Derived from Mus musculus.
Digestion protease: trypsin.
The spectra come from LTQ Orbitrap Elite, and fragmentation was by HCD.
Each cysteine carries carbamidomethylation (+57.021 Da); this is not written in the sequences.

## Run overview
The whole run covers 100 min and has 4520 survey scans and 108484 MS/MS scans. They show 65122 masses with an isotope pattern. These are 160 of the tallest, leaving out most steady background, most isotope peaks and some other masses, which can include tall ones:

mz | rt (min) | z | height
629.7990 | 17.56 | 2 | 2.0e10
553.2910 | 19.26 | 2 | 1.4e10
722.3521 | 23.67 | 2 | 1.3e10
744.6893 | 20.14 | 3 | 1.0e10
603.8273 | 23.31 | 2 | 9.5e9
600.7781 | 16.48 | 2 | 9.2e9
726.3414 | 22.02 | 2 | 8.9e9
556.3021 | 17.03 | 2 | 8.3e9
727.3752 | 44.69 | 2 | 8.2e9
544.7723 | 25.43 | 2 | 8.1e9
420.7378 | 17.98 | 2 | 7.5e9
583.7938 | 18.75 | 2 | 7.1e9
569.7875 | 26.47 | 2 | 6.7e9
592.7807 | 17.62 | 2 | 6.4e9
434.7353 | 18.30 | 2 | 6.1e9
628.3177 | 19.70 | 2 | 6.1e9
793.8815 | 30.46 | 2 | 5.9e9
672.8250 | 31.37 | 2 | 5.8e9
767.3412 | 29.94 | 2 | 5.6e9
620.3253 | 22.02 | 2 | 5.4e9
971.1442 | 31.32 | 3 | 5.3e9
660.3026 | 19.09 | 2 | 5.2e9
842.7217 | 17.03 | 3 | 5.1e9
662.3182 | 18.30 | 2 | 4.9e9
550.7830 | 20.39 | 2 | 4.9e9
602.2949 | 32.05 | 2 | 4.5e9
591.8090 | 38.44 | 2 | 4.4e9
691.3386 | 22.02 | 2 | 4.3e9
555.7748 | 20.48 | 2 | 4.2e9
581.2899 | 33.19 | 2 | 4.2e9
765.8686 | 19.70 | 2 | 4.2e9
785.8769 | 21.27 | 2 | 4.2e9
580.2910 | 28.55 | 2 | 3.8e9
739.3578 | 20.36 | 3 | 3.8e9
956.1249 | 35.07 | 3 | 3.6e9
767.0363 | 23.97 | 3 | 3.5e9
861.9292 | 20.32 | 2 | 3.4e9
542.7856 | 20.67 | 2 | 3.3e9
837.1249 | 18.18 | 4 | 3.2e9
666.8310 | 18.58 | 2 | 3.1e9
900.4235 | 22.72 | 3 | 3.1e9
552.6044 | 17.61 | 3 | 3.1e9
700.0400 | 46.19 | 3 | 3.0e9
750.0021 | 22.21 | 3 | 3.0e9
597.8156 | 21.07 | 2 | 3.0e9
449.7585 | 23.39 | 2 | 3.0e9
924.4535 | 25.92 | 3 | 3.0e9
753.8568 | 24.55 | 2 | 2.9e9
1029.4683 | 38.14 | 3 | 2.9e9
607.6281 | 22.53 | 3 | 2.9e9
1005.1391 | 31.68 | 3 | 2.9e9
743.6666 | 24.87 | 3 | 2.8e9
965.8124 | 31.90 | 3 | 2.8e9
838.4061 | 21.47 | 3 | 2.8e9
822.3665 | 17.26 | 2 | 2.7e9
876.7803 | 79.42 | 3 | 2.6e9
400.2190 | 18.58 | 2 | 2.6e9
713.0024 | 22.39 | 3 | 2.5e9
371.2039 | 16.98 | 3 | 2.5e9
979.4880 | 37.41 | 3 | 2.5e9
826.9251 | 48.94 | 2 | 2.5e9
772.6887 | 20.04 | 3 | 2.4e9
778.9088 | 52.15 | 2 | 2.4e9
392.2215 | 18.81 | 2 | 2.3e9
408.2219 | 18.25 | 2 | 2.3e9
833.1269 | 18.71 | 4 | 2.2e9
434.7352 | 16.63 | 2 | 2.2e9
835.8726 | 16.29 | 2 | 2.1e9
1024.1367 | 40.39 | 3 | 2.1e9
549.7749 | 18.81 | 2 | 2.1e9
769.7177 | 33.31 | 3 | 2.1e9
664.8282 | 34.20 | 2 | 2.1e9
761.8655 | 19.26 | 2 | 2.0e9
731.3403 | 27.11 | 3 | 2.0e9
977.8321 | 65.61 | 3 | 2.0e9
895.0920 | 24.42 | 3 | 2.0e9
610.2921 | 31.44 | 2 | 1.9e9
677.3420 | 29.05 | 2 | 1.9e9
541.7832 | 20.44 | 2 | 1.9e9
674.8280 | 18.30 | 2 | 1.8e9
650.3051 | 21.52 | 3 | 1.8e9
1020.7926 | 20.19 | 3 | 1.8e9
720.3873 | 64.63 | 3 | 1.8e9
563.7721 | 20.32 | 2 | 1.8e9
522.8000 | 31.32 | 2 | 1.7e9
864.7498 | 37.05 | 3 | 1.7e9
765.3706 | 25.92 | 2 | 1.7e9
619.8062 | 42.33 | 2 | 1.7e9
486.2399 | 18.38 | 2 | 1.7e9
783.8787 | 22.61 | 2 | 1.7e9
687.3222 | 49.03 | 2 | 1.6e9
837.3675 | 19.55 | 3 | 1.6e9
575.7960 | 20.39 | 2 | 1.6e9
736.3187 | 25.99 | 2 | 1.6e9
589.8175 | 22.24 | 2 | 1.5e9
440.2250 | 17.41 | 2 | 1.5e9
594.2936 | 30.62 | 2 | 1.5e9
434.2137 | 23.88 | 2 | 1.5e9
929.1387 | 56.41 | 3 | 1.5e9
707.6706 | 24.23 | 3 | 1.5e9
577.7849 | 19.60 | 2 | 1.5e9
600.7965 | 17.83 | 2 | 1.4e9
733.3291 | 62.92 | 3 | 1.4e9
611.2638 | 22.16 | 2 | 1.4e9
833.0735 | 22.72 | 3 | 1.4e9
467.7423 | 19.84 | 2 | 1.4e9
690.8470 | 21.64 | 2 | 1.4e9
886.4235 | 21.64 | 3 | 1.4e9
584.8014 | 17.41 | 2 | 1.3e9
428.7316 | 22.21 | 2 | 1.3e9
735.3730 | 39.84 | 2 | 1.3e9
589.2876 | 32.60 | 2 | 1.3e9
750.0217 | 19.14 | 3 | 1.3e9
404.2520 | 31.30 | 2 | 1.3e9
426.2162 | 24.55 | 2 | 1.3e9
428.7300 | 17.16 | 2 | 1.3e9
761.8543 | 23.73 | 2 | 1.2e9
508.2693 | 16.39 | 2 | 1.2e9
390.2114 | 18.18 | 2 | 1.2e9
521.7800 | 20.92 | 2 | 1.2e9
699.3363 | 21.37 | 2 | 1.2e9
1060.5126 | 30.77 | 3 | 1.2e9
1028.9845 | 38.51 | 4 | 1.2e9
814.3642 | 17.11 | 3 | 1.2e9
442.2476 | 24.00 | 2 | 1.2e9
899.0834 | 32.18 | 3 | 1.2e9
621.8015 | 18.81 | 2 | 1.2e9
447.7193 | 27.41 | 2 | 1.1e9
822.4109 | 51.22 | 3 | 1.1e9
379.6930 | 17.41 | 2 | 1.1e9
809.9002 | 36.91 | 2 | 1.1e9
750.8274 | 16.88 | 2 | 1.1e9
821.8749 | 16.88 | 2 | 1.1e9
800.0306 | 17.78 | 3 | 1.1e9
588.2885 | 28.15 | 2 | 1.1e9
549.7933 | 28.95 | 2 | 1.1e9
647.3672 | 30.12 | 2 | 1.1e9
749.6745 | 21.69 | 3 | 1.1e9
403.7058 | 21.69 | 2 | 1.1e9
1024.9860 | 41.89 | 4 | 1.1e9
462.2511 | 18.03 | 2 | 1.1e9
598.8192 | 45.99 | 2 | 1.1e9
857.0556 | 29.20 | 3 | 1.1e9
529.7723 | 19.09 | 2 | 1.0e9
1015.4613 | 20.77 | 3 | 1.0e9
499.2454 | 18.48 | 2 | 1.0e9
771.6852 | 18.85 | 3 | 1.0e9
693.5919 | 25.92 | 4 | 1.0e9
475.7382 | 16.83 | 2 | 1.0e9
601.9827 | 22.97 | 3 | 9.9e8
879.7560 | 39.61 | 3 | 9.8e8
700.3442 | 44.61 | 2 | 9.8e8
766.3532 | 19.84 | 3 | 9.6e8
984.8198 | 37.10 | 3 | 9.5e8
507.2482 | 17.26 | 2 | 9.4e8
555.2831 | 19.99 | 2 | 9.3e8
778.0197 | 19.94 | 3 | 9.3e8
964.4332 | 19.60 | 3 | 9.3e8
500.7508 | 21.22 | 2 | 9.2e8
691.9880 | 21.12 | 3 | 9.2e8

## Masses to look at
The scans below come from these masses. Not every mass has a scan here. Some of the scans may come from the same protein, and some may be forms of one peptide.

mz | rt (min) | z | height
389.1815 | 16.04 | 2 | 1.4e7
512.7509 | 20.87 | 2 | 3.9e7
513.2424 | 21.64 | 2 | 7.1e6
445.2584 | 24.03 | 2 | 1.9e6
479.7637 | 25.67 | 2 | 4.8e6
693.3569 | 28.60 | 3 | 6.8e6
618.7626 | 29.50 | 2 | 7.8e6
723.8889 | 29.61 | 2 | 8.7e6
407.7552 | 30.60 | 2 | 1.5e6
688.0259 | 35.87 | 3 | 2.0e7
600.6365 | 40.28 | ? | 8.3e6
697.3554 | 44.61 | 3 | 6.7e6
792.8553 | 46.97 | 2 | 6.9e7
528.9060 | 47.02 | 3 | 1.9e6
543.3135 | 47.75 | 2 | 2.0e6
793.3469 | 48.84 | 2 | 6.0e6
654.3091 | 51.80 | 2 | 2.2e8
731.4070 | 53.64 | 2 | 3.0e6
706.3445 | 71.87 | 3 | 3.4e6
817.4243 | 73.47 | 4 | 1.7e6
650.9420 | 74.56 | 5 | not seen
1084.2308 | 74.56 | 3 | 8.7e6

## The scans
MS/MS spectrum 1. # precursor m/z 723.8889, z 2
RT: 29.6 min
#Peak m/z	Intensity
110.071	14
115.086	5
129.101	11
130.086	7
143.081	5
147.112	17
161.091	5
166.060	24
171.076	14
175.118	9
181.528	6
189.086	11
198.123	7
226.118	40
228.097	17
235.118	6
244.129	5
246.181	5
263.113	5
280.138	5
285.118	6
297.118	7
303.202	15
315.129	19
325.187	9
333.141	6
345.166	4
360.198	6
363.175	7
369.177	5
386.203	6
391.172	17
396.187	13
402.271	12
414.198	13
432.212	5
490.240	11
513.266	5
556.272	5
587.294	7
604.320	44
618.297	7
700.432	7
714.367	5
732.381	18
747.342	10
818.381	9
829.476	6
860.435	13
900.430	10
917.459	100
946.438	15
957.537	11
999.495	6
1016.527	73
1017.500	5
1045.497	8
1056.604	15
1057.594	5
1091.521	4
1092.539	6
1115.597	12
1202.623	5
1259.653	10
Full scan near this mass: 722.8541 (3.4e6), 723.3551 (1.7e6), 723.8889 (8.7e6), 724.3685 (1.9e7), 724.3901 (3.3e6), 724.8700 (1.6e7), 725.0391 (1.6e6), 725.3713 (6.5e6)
Fragment assignments:
110.07  Imm-H
129.10  y1-H2O
130.09  y1-NH3
147.11  y1
166.06  b1
235.12  a2
246.18  y2
263.11  b2
303.20  y3
325.19  internal PQV
363.18  a3
391.17  b3
402.27  y4
490.24  b4
618.30  b5
700.43  y7
747.34  b6
818.38  b7
829.48  y8
946.44  b8
957.54  y9
1045.50  b9
1056.60  y10
Shortlist:
1. (fo)-HPQVQEAQVVGVK (confidence 85%)
2. something unlisted (confidence 15%)
Protein: Medium-chain acyl-CoA ligase ACSF2, mitochondrial (Acsf2, Q8VCW8)

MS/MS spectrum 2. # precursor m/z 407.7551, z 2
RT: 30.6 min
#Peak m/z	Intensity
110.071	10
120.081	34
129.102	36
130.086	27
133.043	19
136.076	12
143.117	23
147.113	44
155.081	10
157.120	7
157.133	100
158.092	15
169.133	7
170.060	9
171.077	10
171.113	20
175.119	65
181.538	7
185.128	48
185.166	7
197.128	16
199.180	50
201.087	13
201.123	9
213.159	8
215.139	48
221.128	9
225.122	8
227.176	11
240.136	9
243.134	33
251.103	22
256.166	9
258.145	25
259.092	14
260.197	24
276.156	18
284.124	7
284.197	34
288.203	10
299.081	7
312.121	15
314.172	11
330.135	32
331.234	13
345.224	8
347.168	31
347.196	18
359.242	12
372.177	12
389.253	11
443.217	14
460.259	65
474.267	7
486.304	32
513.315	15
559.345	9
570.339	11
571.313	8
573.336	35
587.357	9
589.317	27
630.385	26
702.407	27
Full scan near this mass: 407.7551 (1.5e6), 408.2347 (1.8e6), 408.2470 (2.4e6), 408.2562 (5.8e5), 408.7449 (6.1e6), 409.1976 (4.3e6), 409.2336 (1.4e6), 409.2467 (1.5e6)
Fragment assignments:
129.10  y1-H2O
130.09  y1-NH3
147.11  y1
157.13  a2
185.13  b2
256.17  b3
258.15  y2-H2O
276.16  y2
284.20  internal LAV
314.17  internal LAE
347.20  y3
559.35  y5
630.39  y6
Shortlist:
1. ALAVLAEK (confidence 95%)
Protein: GRIP and coiled-coil domain-containing protein 1 (Gcc1, Q9D4H2)

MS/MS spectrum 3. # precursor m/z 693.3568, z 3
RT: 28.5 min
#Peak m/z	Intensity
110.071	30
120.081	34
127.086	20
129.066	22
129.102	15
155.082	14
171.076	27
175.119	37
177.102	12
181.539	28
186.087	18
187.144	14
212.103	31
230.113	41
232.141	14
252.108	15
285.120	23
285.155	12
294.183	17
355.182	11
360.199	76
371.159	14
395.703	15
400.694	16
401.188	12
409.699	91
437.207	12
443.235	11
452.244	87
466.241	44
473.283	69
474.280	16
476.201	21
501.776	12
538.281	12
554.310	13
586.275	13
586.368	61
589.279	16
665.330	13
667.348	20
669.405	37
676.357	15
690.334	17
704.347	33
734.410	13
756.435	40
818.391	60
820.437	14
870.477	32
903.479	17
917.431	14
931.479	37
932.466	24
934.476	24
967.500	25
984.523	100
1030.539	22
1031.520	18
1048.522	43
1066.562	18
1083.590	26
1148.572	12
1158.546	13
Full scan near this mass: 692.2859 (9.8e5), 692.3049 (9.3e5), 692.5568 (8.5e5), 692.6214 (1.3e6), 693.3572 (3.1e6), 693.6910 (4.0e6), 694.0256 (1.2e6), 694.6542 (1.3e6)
Fragment assignments:
110.07  Imm-H
129.07  b2
175.12  y1
186.09  internal GQ
212.10  b3-H2O
230.11  b3
252.11  internal HN
360.20  y3
400.69  b8-H2O^2
401.19  b8-NH3^2
409.70  b8^2
466.24  b9^2
473.28  y4
476.20  internal SHHN
586.37  y5
669.41  y6-CH4SO
676.36  a7
704.35  b7
756.44  y7-CH4SO
818.39  b8
820.44  y7
870.48  y8-CH4SO
903.48  a9
931.48  b9
934.48  y8
984.52  y9-CH4SO
1030.54  b10
1048.52  y9
1083.59  y10-CH4SO
Shortlist:
1. GATLSHHNIVNNSM(ox)LIGQR (confidence 99%)
Protein: Medium-chain acyl-CoA ligase ACSF2, mitochondrial (Acsf2, Q8VCW8)

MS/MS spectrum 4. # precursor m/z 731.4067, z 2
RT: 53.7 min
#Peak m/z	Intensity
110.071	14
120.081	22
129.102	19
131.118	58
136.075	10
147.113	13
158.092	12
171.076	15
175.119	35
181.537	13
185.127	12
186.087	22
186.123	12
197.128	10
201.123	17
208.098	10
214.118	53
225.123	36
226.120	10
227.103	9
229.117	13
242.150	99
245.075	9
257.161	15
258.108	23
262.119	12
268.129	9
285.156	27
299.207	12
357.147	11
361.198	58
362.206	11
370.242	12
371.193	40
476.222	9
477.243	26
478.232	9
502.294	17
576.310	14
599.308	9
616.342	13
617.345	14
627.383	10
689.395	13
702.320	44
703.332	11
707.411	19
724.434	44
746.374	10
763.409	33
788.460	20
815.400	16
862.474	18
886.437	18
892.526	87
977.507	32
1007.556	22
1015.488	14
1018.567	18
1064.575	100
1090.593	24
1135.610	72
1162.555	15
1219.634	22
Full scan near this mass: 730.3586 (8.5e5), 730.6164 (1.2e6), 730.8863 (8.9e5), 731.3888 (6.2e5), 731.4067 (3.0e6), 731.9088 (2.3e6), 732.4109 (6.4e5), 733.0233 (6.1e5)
Fragment assignments:
158.09  y1-NH3
175.12  y1
186.12  a3
214.12  b3
242.15  internal IAG
616.34  y12-NH3^2
627.38  y5
707.41  y6-NH3
724.43  y6
892.53  y8
1007.56  y9
1064.58  y10
1135.61  y11
Shortlist:
1. GGVIAGS(fo)PAPPELIR (confidence 90%)
Protein: Medium-chain acyl-CoA ligase ACSF2, mitochondrial (Acsf2, Q8VCW8)

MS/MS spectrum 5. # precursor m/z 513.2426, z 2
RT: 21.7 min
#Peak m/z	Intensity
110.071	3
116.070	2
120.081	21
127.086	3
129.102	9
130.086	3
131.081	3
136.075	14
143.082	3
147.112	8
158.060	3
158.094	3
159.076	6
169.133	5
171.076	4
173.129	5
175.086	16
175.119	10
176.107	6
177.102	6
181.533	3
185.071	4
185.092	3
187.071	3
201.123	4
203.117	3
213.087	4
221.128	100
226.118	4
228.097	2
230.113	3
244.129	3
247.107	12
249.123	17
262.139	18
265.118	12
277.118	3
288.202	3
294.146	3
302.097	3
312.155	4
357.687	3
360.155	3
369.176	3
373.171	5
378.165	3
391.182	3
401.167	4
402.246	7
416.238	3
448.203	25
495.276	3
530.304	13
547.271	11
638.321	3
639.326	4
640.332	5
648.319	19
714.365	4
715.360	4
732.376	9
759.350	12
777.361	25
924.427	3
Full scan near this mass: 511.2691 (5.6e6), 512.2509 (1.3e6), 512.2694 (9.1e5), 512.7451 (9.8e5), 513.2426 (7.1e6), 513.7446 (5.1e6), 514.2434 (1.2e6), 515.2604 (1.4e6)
Fragment assignments:
120.08  Imm-F
129.10  y1-H2O
130.09  y1-NH3
147.11  y1
159.08  internal GQ(deam)-CO
173.13  internal TV-CO
187.07  internal GQ(deam)
201.12  internal TV
221.13  a2
244.13  y2-H2O
249.12  b2
262.14  y2
277.12  internal FE
302.10  internal GQ(deam)D
360.16  b3-H2O
373.17  y3-H2O
378.17  b3
391.18  y3
401.17  internal VGQ(deam)D
448.20  y4
547.27  y5
648.32  y6
759.35  y7-H2O
777.36  y7
924.43  y8
Shortlist:
1. TFETVGQ(deam)DK (confidence 99%)
Protein: Medium-chain acyl-CoA ligase ACSF2, mitochondrial (Acsf2, Q8VCW8)

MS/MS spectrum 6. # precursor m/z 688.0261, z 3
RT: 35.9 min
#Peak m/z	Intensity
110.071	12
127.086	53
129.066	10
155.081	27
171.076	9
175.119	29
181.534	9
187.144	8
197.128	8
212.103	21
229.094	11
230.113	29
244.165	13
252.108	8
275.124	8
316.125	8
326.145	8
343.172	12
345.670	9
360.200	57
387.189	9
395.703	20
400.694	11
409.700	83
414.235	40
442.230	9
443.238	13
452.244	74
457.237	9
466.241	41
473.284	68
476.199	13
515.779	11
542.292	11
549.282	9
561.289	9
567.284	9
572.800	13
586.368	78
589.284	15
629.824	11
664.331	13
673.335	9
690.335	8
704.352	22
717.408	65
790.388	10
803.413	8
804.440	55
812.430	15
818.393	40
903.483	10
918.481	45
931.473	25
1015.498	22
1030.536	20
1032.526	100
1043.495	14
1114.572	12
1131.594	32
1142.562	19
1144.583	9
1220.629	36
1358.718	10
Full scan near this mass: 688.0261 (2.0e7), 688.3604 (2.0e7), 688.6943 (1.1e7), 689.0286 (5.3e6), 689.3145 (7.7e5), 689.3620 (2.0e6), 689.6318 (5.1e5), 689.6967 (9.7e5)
Compared with scan 3, this peptide measures about 15.99 Da lighter. Recurring here: that scan's b8^2, b9, b9^2, b10, y1, y3, y4 and y5. Shifted by that mass: scan 3's y7 to 804.44, y8 to 918.48, y9 to 1032.53.
Fragment assignments:
110.07  Imm-H
129.07  b2
175.12  y1
212.10  b3-H2O
229.09  internal NN
230.11  b3
252.11  internal HN
275.12  internal HH
316.13  internal NNS
343.17  y3-NH3
360.20  y3
400.69  b8-H2O^2
409.70  b8^2
457.24  b9-H2O^2
466.24  b9^2
473.28  y4
476.20  internal SHHN
515.78  b10^2
549.28  b6-H2O
567.28  b6
572.80  b11^2
586.37  y5
629.82  b12^2
664.33  b13-H2O^2
673.34  b13^2
704.35  b7
717.41  y6
804.44  y7
818.39  b8
903.48  a9
918.48  y8
931.47  b9
1015.50  y9-NH3
1030.54  b10
1032.53  y9
1114.57  y10-NH3
1131.59  y10
1144.58  b11
1358.72  y12
Shortlist:
1. GATLSHHNIVNNSMLIGQR (confidence 99%)
Protein: Medium-chain acyl-CoA ligase ACSF2, mitochondrial (Acsf2, Q8VCW8)

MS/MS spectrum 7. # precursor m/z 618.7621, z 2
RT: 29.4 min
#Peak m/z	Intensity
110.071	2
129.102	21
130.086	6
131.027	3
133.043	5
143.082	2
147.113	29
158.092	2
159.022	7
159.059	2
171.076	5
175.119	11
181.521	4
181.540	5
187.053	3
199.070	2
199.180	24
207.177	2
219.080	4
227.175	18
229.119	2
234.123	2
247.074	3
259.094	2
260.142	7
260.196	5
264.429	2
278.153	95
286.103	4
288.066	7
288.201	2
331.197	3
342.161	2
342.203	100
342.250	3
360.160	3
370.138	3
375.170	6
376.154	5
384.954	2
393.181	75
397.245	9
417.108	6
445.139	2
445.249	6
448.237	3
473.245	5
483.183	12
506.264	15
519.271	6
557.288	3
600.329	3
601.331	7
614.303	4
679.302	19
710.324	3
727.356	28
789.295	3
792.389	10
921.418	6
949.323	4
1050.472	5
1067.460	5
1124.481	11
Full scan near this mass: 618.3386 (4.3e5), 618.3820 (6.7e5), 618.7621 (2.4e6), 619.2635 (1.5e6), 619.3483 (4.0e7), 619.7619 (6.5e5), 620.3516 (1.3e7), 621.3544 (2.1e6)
Fragment assignments: nothing assigned
Shortlist: unassigned

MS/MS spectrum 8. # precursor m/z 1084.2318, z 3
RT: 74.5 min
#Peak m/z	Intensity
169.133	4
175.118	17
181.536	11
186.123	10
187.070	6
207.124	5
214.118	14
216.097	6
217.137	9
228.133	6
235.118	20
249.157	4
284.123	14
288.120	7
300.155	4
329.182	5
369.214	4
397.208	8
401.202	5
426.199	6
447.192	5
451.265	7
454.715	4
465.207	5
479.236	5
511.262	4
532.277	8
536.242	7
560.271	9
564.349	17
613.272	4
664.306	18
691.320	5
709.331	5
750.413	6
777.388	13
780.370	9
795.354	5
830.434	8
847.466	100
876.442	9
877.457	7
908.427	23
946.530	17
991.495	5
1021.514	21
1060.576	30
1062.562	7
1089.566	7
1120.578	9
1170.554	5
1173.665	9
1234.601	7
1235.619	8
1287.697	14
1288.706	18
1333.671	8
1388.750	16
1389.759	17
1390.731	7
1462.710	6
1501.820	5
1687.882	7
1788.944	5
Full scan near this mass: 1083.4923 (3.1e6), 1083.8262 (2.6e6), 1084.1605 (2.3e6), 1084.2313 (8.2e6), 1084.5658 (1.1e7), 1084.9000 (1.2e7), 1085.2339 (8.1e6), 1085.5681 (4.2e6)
Fragment assignments:
175.12  y1
186.12  internal VN-CO
187.07  internal GE
207.12  internal PH-CO
214.12  internal VN
216.10  internal TN
217.14  a2
228.13  internal NL
235.12  internal PH
284.12  internal PGE
288.12  internal ETG
300.16  internal GEL
329.18  internal LTN
397.21  internal PGEL
401.20  internal TGEL
451.27  y3
454.72  b8^2
465.21  internal PHTE
479.24  b4
511.26  b9^2
536.24  internal PHTEA
560.27  internal PGELY
564.35  y4
664.31  internal PHTEAQ
691.32  b6-H2O
709.33  b6
750.41  y6
780.37  b7
830.43  y7-NH3
847.47  y7
908.43  b8
946.53  y8
1021.51  b9
1060.58  y9
1120.58  b10
1173.67  y10
1234.60  b11
1287.70  y11
1288.71  y11 isotope
1333.67  b12
1388.75  y12
1389.76  y12 isotope
1462.71  b13
1501.82  y13
1687.88  y15
1788.94  y16
Shortlist:
1. IMPHTEAQIVNVETGELTNLNVPGELYIR (confidence 99%)
Protein: Medium-chain acyl-CoA ligase ACSF2, mitochondrial (Acsf2, Q8VCW8)

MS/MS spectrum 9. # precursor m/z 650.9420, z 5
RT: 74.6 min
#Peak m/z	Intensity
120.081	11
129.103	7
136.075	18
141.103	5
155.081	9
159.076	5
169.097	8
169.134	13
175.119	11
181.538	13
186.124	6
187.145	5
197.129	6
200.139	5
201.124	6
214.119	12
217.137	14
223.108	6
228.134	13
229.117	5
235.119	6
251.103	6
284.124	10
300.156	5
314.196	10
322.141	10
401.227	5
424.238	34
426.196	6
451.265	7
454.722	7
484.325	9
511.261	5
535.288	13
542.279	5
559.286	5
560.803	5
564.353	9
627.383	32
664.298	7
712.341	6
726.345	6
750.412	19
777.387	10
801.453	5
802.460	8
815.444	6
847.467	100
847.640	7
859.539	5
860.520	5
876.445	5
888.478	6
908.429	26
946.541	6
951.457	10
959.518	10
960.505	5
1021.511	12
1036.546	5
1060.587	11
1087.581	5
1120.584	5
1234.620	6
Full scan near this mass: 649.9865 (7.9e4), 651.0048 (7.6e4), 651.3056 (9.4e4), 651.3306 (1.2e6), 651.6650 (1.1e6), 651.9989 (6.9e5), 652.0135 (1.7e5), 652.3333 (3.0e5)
Same neutral mass as scan 8, in a different charge state and at about the same time. Shared peaks include scan 8's b11, y1, y3, y4, y6, y7, y8 and y9.
Fragment assignments:
136.08  Imm-Y
155.08  internal PG
159.08  internal TG
169.13  internal VP-CO
175.12  y1
186.12  internal VN-CO
197.13  internal VP
200.14  internal NL-CO
201.12  internal VE-CO
214.12  internal VN
217.14  a2
228.13  internal NL
229.12  internal VE
235.12  internal PH
284.12  internal PGE
300.16  internal GEL
314.20  a3
424.24  y7^2
451.27  y3
454.72  b8^2
511.26  b9^2
560.80  b10^2
564.35  y4
750.41  y6
847.47  y7
908.43  b8
946.54  y8
959.52  y17^2
1021.51  b9
1060.59  y9
1120.58  b10
1234.62  b11
Shortlist:
1. IMPHTEAQIVNVETGELTNLNVPGELYIR (confidence 90%)
Protein: Medium-chain acyl-CoA ligase ACSF2, mitochondrial (Acsf2, Q8VCW8)

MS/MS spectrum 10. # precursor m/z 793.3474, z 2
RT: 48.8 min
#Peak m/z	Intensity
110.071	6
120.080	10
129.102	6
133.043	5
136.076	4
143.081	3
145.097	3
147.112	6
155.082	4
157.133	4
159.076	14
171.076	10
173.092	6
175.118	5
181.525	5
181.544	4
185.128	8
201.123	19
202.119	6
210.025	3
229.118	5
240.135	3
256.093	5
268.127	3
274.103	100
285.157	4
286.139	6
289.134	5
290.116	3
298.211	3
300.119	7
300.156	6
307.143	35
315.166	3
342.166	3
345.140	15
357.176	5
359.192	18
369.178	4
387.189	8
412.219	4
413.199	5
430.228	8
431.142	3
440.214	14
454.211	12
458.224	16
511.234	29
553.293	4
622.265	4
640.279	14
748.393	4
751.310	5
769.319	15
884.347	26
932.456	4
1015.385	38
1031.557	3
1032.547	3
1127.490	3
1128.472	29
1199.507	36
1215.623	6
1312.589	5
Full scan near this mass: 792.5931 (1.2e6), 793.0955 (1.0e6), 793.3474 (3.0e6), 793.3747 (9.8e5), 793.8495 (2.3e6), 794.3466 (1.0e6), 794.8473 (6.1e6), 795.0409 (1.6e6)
Fragment assignments:
120.08  Imm-F
129.10  y1-H2O
133.04  Imm-C(cam)
147.11  y1
157.13  internal IA-CO
159.08  b2
185.13  internal IA
201.12  internal DI-CO
229.12  internal DI
256.09  b3-H2O
274.10  b3
286.14  internal GDI
289.13  y2-H2O
290.12  y2-NH3
298.21  internal IAL
300.16  internal DIA
307.14  y2
357.18  internal GDIA
359.19  a4
369.18  b4-H2O
387.19  b4
430.23  a5
431.14  internal DEQ(deam)G
440.21  b5-H2O
454.21  y3
458.22  b5
511.23  y4
553.29  b6-H2O
640.28  y5
751.31  y6-H2O
769.32  y6
884.35  y7
1015.39  y8
1128.47  y9
1199.51  y10
1312.59  y11
Shortlist:
1. TGDIALMDEQ(deam)GFCK (confidence 99%)
Protein: Medium-chain acyl-CoA ligase ACSF2, mitochondrial (Acsf2, Q8VCW8)

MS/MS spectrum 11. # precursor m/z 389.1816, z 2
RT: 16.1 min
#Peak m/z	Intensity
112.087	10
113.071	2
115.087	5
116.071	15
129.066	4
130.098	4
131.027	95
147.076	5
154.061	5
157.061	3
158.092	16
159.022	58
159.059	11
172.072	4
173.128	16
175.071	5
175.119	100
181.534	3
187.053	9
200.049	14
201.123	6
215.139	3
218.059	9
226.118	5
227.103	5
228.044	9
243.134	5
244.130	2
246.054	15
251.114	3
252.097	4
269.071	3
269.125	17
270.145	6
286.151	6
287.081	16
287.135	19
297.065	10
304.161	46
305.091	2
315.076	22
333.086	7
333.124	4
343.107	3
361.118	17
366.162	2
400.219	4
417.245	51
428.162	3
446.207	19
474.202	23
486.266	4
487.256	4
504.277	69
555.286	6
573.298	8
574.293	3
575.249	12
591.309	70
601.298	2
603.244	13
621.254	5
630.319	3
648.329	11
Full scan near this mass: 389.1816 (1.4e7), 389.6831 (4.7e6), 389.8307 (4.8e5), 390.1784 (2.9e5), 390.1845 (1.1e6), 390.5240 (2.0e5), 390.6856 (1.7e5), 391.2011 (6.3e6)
Fragment assignments: nothing assigned
Shortlist: no reliable match

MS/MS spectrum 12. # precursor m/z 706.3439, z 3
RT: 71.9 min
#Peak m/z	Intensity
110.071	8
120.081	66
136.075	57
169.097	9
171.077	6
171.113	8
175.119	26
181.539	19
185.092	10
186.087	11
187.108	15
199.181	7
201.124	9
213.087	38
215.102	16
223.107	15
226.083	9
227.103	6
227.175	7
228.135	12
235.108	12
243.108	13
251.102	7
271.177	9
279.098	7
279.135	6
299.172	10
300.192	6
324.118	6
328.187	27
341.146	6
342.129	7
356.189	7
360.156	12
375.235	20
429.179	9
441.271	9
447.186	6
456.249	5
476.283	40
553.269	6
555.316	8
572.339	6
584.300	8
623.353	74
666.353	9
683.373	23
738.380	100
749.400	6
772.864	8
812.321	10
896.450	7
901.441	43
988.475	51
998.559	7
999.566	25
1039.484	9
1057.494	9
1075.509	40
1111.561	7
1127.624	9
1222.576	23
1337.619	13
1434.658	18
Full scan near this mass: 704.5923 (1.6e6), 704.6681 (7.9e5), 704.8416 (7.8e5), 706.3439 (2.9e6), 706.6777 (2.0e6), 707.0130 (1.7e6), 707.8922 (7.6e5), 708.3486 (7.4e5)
Fragment assignments:
120.08  Imm-F
136.08  Imm-Y
175.12  y1
185.09  internal PD-CO
187.11  a2
199.18  internal IL-CO
201.12  internal SI
213.09  internal PD
215.10  b2
223.11  internal SY-CO
227.18  internal IL
228.14  internal LN
235.11  internal FS
243.11  internal NQ
251.10  internal SY
271.18  y2-NH3
279.10  internal YD
300.19  a3
328.19  b3
341.15  internal QPD
360.16  internal PDF
375.24  y3
441.27  b4
447.19  internal PDFS
456.25  internal DILN
476.28  y4
555.32  b5
623.35  y5
666.35  b6-NH3
683.37  b6
738.38  y6
901.44  y7
988.48  y8
1057.49  y9-H2O
1075.51  y9
1222.58  y10
1434.66  y12
Shortlist:
1. VDILNQPDFSSYDFTSIR (confidence 99%)
Protein: Medium-chain acyl-CoA ligase ACSF2, mitochondrial (Acsf2, Q8VCW8)

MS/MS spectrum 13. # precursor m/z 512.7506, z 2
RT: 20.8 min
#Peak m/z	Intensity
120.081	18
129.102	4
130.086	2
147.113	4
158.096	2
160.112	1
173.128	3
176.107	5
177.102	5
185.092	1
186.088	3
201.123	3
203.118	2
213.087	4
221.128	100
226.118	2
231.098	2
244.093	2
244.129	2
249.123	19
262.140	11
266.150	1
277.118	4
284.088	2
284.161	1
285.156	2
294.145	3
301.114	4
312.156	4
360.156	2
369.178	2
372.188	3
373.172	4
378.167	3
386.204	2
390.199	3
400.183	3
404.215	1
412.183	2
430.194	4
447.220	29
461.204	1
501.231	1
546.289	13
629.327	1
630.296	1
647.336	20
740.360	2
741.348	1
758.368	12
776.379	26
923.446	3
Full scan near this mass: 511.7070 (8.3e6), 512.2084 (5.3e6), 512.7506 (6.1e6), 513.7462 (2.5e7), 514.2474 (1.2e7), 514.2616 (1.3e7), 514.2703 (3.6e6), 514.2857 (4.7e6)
Compared with scan 5, this peptide measures about 0.98 Da lighter. Shared peaks include that scan's b2, b3, y1 and y2. Shifted by that mass: scan 5's y3 to 390.20, y4 to 447.22, y5 to 546.29, y6 to 647.34, y7 to 776.38.
Fragment assignments:
120.08  Imm-F
129.10  y1-H2O
130.09  y1-NH3
147.11  y1
173.13  internal TV-CO
186.09  internal GQ
201.12  internal TV
213.09  internal ET-H2O
221.13  a2
231.10  internal ET
244.09  internal QD
244.13  y2-H2O
249.12  b2
262.14  y2
277.12  internal FE
285.16  internal VGQ
301.11  internal GQD
360.16  b3-H2O
372.19  y3-H2O
373.17  y3-NH3
378.17  b3
386.20  internal TVGQ
390.20  y3
400.18  internal VGQD
430.19  y4-NH3
447.22  y4
461.20  b4-H2O
546.29  y5
629.33  y6-H2O
647.34  y6
758.37  y7-H2O
776.38  y7
923.45  y8
Shortlist:
1. TFETVGQDK (confidence 99%)
Protein: Medium-chain acyl-CoA ligase ACSF2, mitochondrial (Acsf2, Q8VCW8)

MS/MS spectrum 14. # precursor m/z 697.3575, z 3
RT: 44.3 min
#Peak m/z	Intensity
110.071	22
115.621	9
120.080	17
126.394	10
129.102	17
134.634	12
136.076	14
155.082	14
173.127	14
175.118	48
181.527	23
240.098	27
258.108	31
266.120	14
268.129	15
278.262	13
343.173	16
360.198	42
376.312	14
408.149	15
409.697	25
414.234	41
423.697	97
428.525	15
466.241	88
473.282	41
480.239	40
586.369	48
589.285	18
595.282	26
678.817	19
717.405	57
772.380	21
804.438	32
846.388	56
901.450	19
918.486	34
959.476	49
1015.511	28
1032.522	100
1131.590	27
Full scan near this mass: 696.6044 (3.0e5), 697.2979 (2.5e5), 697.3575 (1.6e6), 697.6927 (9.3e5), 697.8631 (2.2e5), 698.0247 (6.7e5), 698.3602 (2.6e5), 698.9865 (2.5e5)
Compared with scan 6, the neutral mass is about 27.99 Da heavier. Recurring here: scan 6's y3, y4, y5, y6, y7, y8, y9 and y10. Shifted by that mass, divided by the ion's charge: that scan's b3 to 258.11, b6 to 595.28, b8 to 846.39, b8^2 to 423.70, b9 to 959.48.
Fragment assignments:
110.07  Imm-H
175.12  y1
240.10  b3-H2O
258.11  b3
343.17  y3-NH3
360.20  y3
423.70  b8^2
473.28  y4
480.24  b9^2
586.37  y5
595.28  b6
678.82  b13-NH3^2
717.41  y6
804.44  y7
846.39  b8
901.45  y8-NH3
918.49  y8
959.48  b9
1015.51  y9-NH3
1032.52  y9
1131.59  y10
Shortlist:
1. (fo)-GATLSHHNIVNNSMLIGQR (confidence 85%)
2. something unlisted (confidence 15%)
Protein: Medium-chain acyl-CoA ligase ACSF2, mitochondrial (Acsf2, Q8VCW8)

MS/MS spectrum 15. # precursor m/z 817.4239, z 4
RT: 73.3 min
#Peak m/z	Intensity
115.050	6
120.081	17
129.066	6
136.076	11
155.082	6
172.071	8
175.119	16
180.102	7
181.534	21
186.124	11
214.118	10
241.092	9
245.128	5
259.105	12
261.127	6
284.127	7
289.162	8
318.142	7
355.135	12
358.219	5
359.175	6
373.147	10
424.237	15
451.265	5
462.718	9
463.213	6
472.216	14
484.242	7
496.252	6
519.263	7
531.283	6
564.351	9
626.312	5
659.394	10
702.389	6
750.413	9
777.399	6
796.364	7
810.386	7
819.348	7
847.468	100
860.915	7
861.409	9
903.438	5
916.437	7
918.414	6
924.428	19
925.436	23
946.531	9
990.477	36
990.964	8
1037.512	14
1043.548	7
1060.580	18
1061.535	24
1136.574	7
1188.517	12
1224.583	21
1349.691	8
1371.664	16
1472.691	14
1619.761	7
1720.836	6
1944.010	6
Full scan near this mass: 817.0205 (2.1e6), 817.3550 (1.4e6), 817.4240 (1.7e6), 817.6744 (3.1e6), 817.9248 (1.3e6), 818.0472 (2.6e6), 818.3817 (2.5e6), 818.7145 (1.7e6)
Relative to scan 9, the neutral mass is about 15.99 Da heavier. The peaks in common include that scan's y1, y3, y4, y6, y7, y7^2, y8 and y9. Moved by the same mass, divided by the ion's charge: that scan's b8 to 924.43, b8^2 to 462.72, b9 to 1037.51, b9^2 to 519.26, b10 to 1136.57.
Fragment assignments:
136.08  Imm-Y
155.08  internal PG
175.12  y1
186.12  internal VN-CO
214.12  internal VN
261.13  b2
424.24  y7^2
451.27  y3
462.72  b8^2
519.26  b9^2
564.35  y4
750.41  y6
796.36  b7
810.39  b15-NH3^2
847.47  y7
924.43  b8
925.44  b8 isotope
946.53  y8
990.48  b18^2
1037.51  b9
1043.55  y9-NH3
1060.58  y9
1136.57  b10
1349.69  b12
1619.76  b15-NH3
Shortlist:
1. IM(ox)PHTEAQIVNVETGELTNLNVPGELYIR (confidence 99%)
Protein: Medium-chain acyl-CoA ligase ACSF2, mitochondrial (Acsf2, Q8VCW8)

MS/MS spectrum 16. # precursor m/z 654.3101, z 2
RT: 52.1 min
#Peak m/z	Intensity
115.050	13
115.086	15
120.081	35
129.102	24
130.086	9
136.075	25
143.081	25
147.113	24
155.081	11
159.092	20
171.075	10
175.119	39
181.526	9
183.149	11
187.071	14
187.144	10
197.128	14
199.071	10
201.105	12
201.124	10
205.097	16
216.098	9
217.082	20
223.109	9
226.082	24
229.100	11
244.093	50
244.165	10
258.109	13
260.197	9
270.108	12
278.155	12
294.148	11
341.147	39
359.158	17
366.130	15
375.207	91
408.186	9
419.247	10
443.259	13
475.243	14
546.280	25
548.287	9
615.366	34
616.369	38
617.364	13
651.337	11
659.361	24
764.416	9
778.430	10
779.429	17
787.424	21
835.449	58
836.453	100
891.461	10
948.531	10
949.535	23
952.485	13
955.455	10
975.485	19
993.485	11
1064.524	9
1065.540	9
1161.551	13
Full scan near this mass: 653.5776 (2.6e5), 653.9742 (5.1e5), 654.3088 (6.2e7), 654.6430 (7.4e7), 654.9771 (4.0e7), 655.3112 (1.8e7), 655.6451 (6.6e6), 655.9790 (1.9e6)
Fragment assignments:
115.05  b2
120.08  Imm-F
129.10  y1-H2O
130.09  y1-NH3
147.11  y1
216.10  a3
226.08  b3-H2O
244.09  b3
260.20  y2
651.34  y5
764.42  y6
975.49  y8-H2O
993.49  y8
1064.52  y9
Shortlist:
1. GGEADNLDEFLK (confidence 99%)
Protein: Double-strand-break repair protein rad21 homolog (Rad21, Q61550)
Apparently also in the isolation window: AADTIGYPVMIR (2+), giving b2 143.08, y1 175.12, b3 258.11, b4 359.16, y5 615.37, y6 778.43, y7 835.45, y8 948.53

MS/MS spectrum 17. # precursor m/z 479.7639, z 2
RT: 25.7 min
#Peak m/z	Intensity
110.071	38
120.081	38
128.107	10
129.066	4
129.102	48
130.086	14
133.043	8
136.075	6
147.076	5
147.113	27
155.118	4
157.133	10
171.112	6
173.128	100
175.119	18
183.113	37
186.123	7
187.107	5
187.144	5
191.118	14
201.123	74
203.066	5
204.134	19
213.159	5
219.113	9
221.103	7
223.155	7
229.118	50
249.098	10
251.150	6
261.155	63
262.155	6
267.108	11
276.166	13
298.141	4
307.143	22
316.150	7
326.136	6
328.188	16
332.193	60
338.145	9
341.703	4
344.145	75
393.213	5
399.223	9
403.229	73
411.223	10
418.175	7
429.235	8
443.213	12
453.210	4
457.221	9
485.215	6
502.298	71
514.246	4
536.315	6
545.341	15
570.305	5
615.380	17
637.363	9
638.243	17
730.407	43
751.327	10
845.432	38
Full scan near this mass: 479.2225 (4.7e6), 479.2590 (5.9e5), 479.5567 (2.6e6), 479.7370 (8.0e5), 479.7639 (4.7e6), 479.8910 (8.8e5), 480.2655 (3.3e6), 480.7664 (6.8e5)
Fragment assignments:
129.07  internal AG
129.10  y1-H2O
130.09  y1-NH3
147.11  y1
171.11  internal VA
186.12  y2-H2O
187.11  y2-NH3
201.12  a2
204.13  y2
213.16  internal IV
229.12  b2
261.16  y3
316.15  a3
326.14  b3-H2O
328.19  internal DIV
332.19  y4
344.15  b3
399.22  internal DIVA
403.23  y5
443.21  internal DDIV
502.30  y6
615.38  y7
730.41  y8
845.43  y9
Shortlist:
1. LDDIVAAGGK (confidence 99%)
Protein: Medium-chain acyl-CoA ligase ACSF2, mitochondrial (Acsf2, Q8VCW8)

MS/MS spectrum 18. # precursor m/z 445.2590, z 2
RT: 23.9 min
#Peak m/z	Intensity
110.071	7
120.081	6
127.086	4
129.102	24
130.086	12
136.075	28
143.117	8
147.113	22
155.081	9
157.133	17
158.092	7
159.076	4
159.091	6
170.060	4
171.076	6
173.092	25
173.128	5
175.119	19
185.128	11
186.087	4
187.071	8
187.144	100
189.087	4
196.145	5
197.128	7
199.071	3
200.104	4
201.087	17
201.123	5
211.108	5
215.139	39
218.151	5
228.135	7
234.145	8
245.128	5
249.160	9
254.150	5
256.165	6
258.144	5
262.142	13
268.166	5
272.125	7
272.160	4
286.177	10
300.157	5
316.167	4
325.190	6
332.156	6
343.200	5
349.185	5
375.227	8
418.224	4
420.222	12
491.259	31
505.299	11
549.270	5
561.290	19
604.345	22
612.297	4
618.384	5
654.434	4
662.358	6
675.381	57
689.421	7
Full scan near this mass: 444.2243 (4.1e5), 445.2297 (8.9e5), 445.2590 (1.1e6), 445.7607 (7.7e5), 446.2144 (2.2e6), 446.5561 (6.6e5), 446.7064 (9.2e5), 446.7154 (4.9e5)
Fragment assignments:
157.13  internal LA-CO
158.09  y1-NH3
159.08  internal AS
175.12  y1
185.13  internal LA
187.14  a2
197.13  b2-H2O
215.14  b2
245.13  y2-NH3
256.17  internal ALA
268.17  b3-H2O
286.18  b3
332.16  y3-NH3
343.20  internal LAAS
349.19  y3
420.22  y4
491.26  y5
604.35  y6
675.38  y7
Shortlist:
1. TLALAASSR (confidence 99%)
Protein: GRIP and coiled-coil domain-containing protein 1 (Gcc1, Q9D4H2)

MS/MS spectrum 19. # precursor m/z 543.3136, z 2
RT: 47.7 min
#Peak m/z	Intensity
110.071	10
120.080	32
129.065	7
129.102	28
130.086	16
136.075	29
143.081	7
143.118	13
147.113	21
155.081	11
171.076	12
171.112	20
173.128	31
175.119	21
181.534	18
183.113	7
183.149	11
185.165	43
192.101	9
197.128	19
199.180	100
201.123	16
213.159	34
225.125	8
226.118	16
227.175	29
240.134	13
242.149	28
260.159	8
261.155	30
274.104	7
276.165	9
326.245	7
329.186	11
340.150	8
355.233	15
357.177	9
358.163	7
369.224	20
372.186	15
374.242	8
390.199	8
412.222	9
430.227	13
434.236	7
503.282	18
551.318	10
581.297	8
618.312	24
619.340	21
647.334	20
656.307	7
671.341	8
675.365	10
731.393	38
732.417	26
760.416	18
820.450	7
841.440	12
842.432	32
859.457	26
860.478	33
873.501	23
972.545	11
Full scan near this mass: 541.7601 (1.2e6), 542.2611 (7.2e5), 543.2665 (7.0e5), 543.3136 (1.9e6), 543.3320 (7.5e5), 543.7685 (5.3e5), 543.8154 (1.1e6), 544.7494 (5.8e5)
Fragment assignments:
129.10  y1-H2O
130.09  y1-NH3
147.11  y1
199.18  a2
227.18  b2
261.16  y2
340.15  internal DLE-H2O
355.23  b3
357.18  internal QLD
358.16  internal DLE
372.19  y3-H2O
390.20  y3
430.23  y7^2
503.28  y4
618.31  y5
731.39  y6
841.44  y7-H2O
842.43  y7-NH3
859.46  y7
972.55  y8
Shortlist:
1. LLQLDLENK (confidence 99%)
Protein: GRIP and coiled-coil domain-containing protein 1 (Gcc1, Q9D4H2)

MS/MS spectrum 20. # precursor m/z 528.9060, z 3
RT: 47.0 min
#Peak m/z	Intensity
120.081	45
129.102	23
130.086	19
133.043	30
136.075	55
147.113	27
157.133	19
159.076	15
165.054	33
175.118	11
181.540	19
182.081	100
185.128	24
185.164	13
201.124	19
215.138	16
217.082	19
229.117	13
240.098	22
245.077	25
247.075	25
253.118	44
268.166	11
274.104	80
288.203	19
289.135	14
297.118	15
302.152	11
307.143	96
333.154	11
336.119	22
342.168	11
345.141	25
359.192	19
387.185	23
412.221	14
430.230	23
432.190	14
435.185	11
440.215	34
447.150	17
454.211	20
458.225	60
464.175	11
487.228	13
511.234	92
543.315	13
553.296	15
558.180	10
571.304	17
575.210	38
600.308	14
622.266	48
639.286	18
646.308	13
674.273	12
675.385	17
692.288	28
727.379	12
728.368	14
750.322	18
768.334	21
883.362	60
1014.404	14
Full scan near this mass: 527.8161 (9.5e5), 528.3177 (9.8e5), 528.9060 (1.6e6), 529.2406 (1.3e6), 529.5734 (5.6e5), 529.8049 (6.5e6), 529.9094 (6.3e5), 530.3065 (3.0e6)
Relative to scan 10, this peptide measures about 0.98 Da lighter. Shared peaks include scan 10's b2, b3, b4, b5, y1, y2, y3 and y4. Moved by the same mass: scan 10's y5 to 639.29, y6 to 768.33, y7 to 883.36, y8 to 1014.40.
Fragment assignments:
120.08  Imm-F
129.10  y1-H2O
130.09  y1-NH3
133.04  Imm-C(cam)
147.11  y1
157.13  internal IA-CO
159.08  b2
185.13  internal IA
201.12  internal DI-CO
217.08  internal DE-CO
229.12  internal DI
245.08  internal DE
247.08  internal MD
274.10  b3
289.14  y2-H2O
307.14  y2
333.15  internal QGF
359.19  a4
387.19  b4
430.23  a5
440.22  b5-H2O
454.21  y3
458.23  b5
511.23  y4
543.32  a6
553.30  b6-H2O
571.30  b6
622.27  y5-NH3
639.29  y5
750.32  y6-H2O
768.33  y6
883.36  y7
1014.40  y8
Shortlist:
1. TGDIALMDEQGFCK (confidence 99%)
Protein: Medium-chain acyl-CoA ligase ACSF2, mitochondrial (Acsf2, Q8VCW8)

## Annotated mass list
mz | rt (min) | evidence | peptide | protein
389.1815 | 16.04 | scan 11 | unassigned | -
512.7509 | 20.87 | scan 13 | TFETVGQDK | Acsf2
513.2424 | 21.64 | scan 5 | TFETVGQ(deam)DK | Acsf2
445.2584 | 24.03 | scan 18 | TLALAASSR | Gcc1
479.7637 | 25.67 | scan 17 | LDDIVAAGGK | Acsf2
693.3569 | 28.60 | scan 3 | GATLSHHNIVNNSM(ox)LIGQR | Acsf2
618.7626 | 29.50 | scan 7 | unassigned | -
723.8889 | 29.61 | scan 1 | (fo)-HPQVQEAQVVGVK | Acsf2
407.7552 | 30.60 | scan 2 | ALAVLAEK | Gcc1
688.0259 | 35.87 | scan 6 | GATLSHHNIVNNSMLIGQR | Acsf2
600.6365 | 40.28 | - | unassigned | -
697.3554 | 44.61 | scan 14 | (fo)-GATLSHHNIVNNSMLIGQR | Acsf2
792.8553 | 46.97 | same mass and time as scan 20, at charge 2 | TGDIALMDEQGFCK | Acsf2
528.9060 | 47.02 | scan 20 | TGDIALMDEQGFCK | Acsf2
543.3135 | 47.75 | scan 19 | LLQLDLENK | Gcc1
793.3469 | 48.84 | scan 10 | TGDIALMDEQ(deam)GFCK | Acsf2
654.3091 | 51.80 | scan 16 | GGEADNLDEFLK | Rad21
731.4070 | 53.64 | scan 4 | GGVIAGS(fo)PAPPELIR | Acsf2
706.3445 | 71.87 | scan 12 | VDILNQPDFSSYDFTSIR | Acsf2
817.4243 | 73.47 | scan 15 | IM(ox)PHTEAQIVNVETGELTNLNVPGELYIR | Acsf2
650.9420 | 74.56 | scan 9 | IMPHTEAQIVNVETGELTNLNVPGELYIR | Acsf2
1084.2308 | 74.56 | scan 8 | IMPHTEAQIVNVETGELTNLNVPGELYIR | Acsf2

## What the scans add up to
- Scans 1, 3, 4, 5, 6, 8, 9, 10, 12, 13, 14, 15, 17 and 20: 8 peptides of Medium-chain acyl-CoA ligase ACSF2, mitochondrial (Acsf2, Q8VCW8). These scans cover residues 229-238, 272-290, 361-393, 436-464, 479-487, 491-504 and 532-544 of its 615 residues.
- Scans 2, 18 and 19: 3 peptides of GRIP and coiled-coil domain-containing protein 1 (Gcc1, Q9D4H2). These scans cover residues 398-415 and 592-599 of its 778 residues.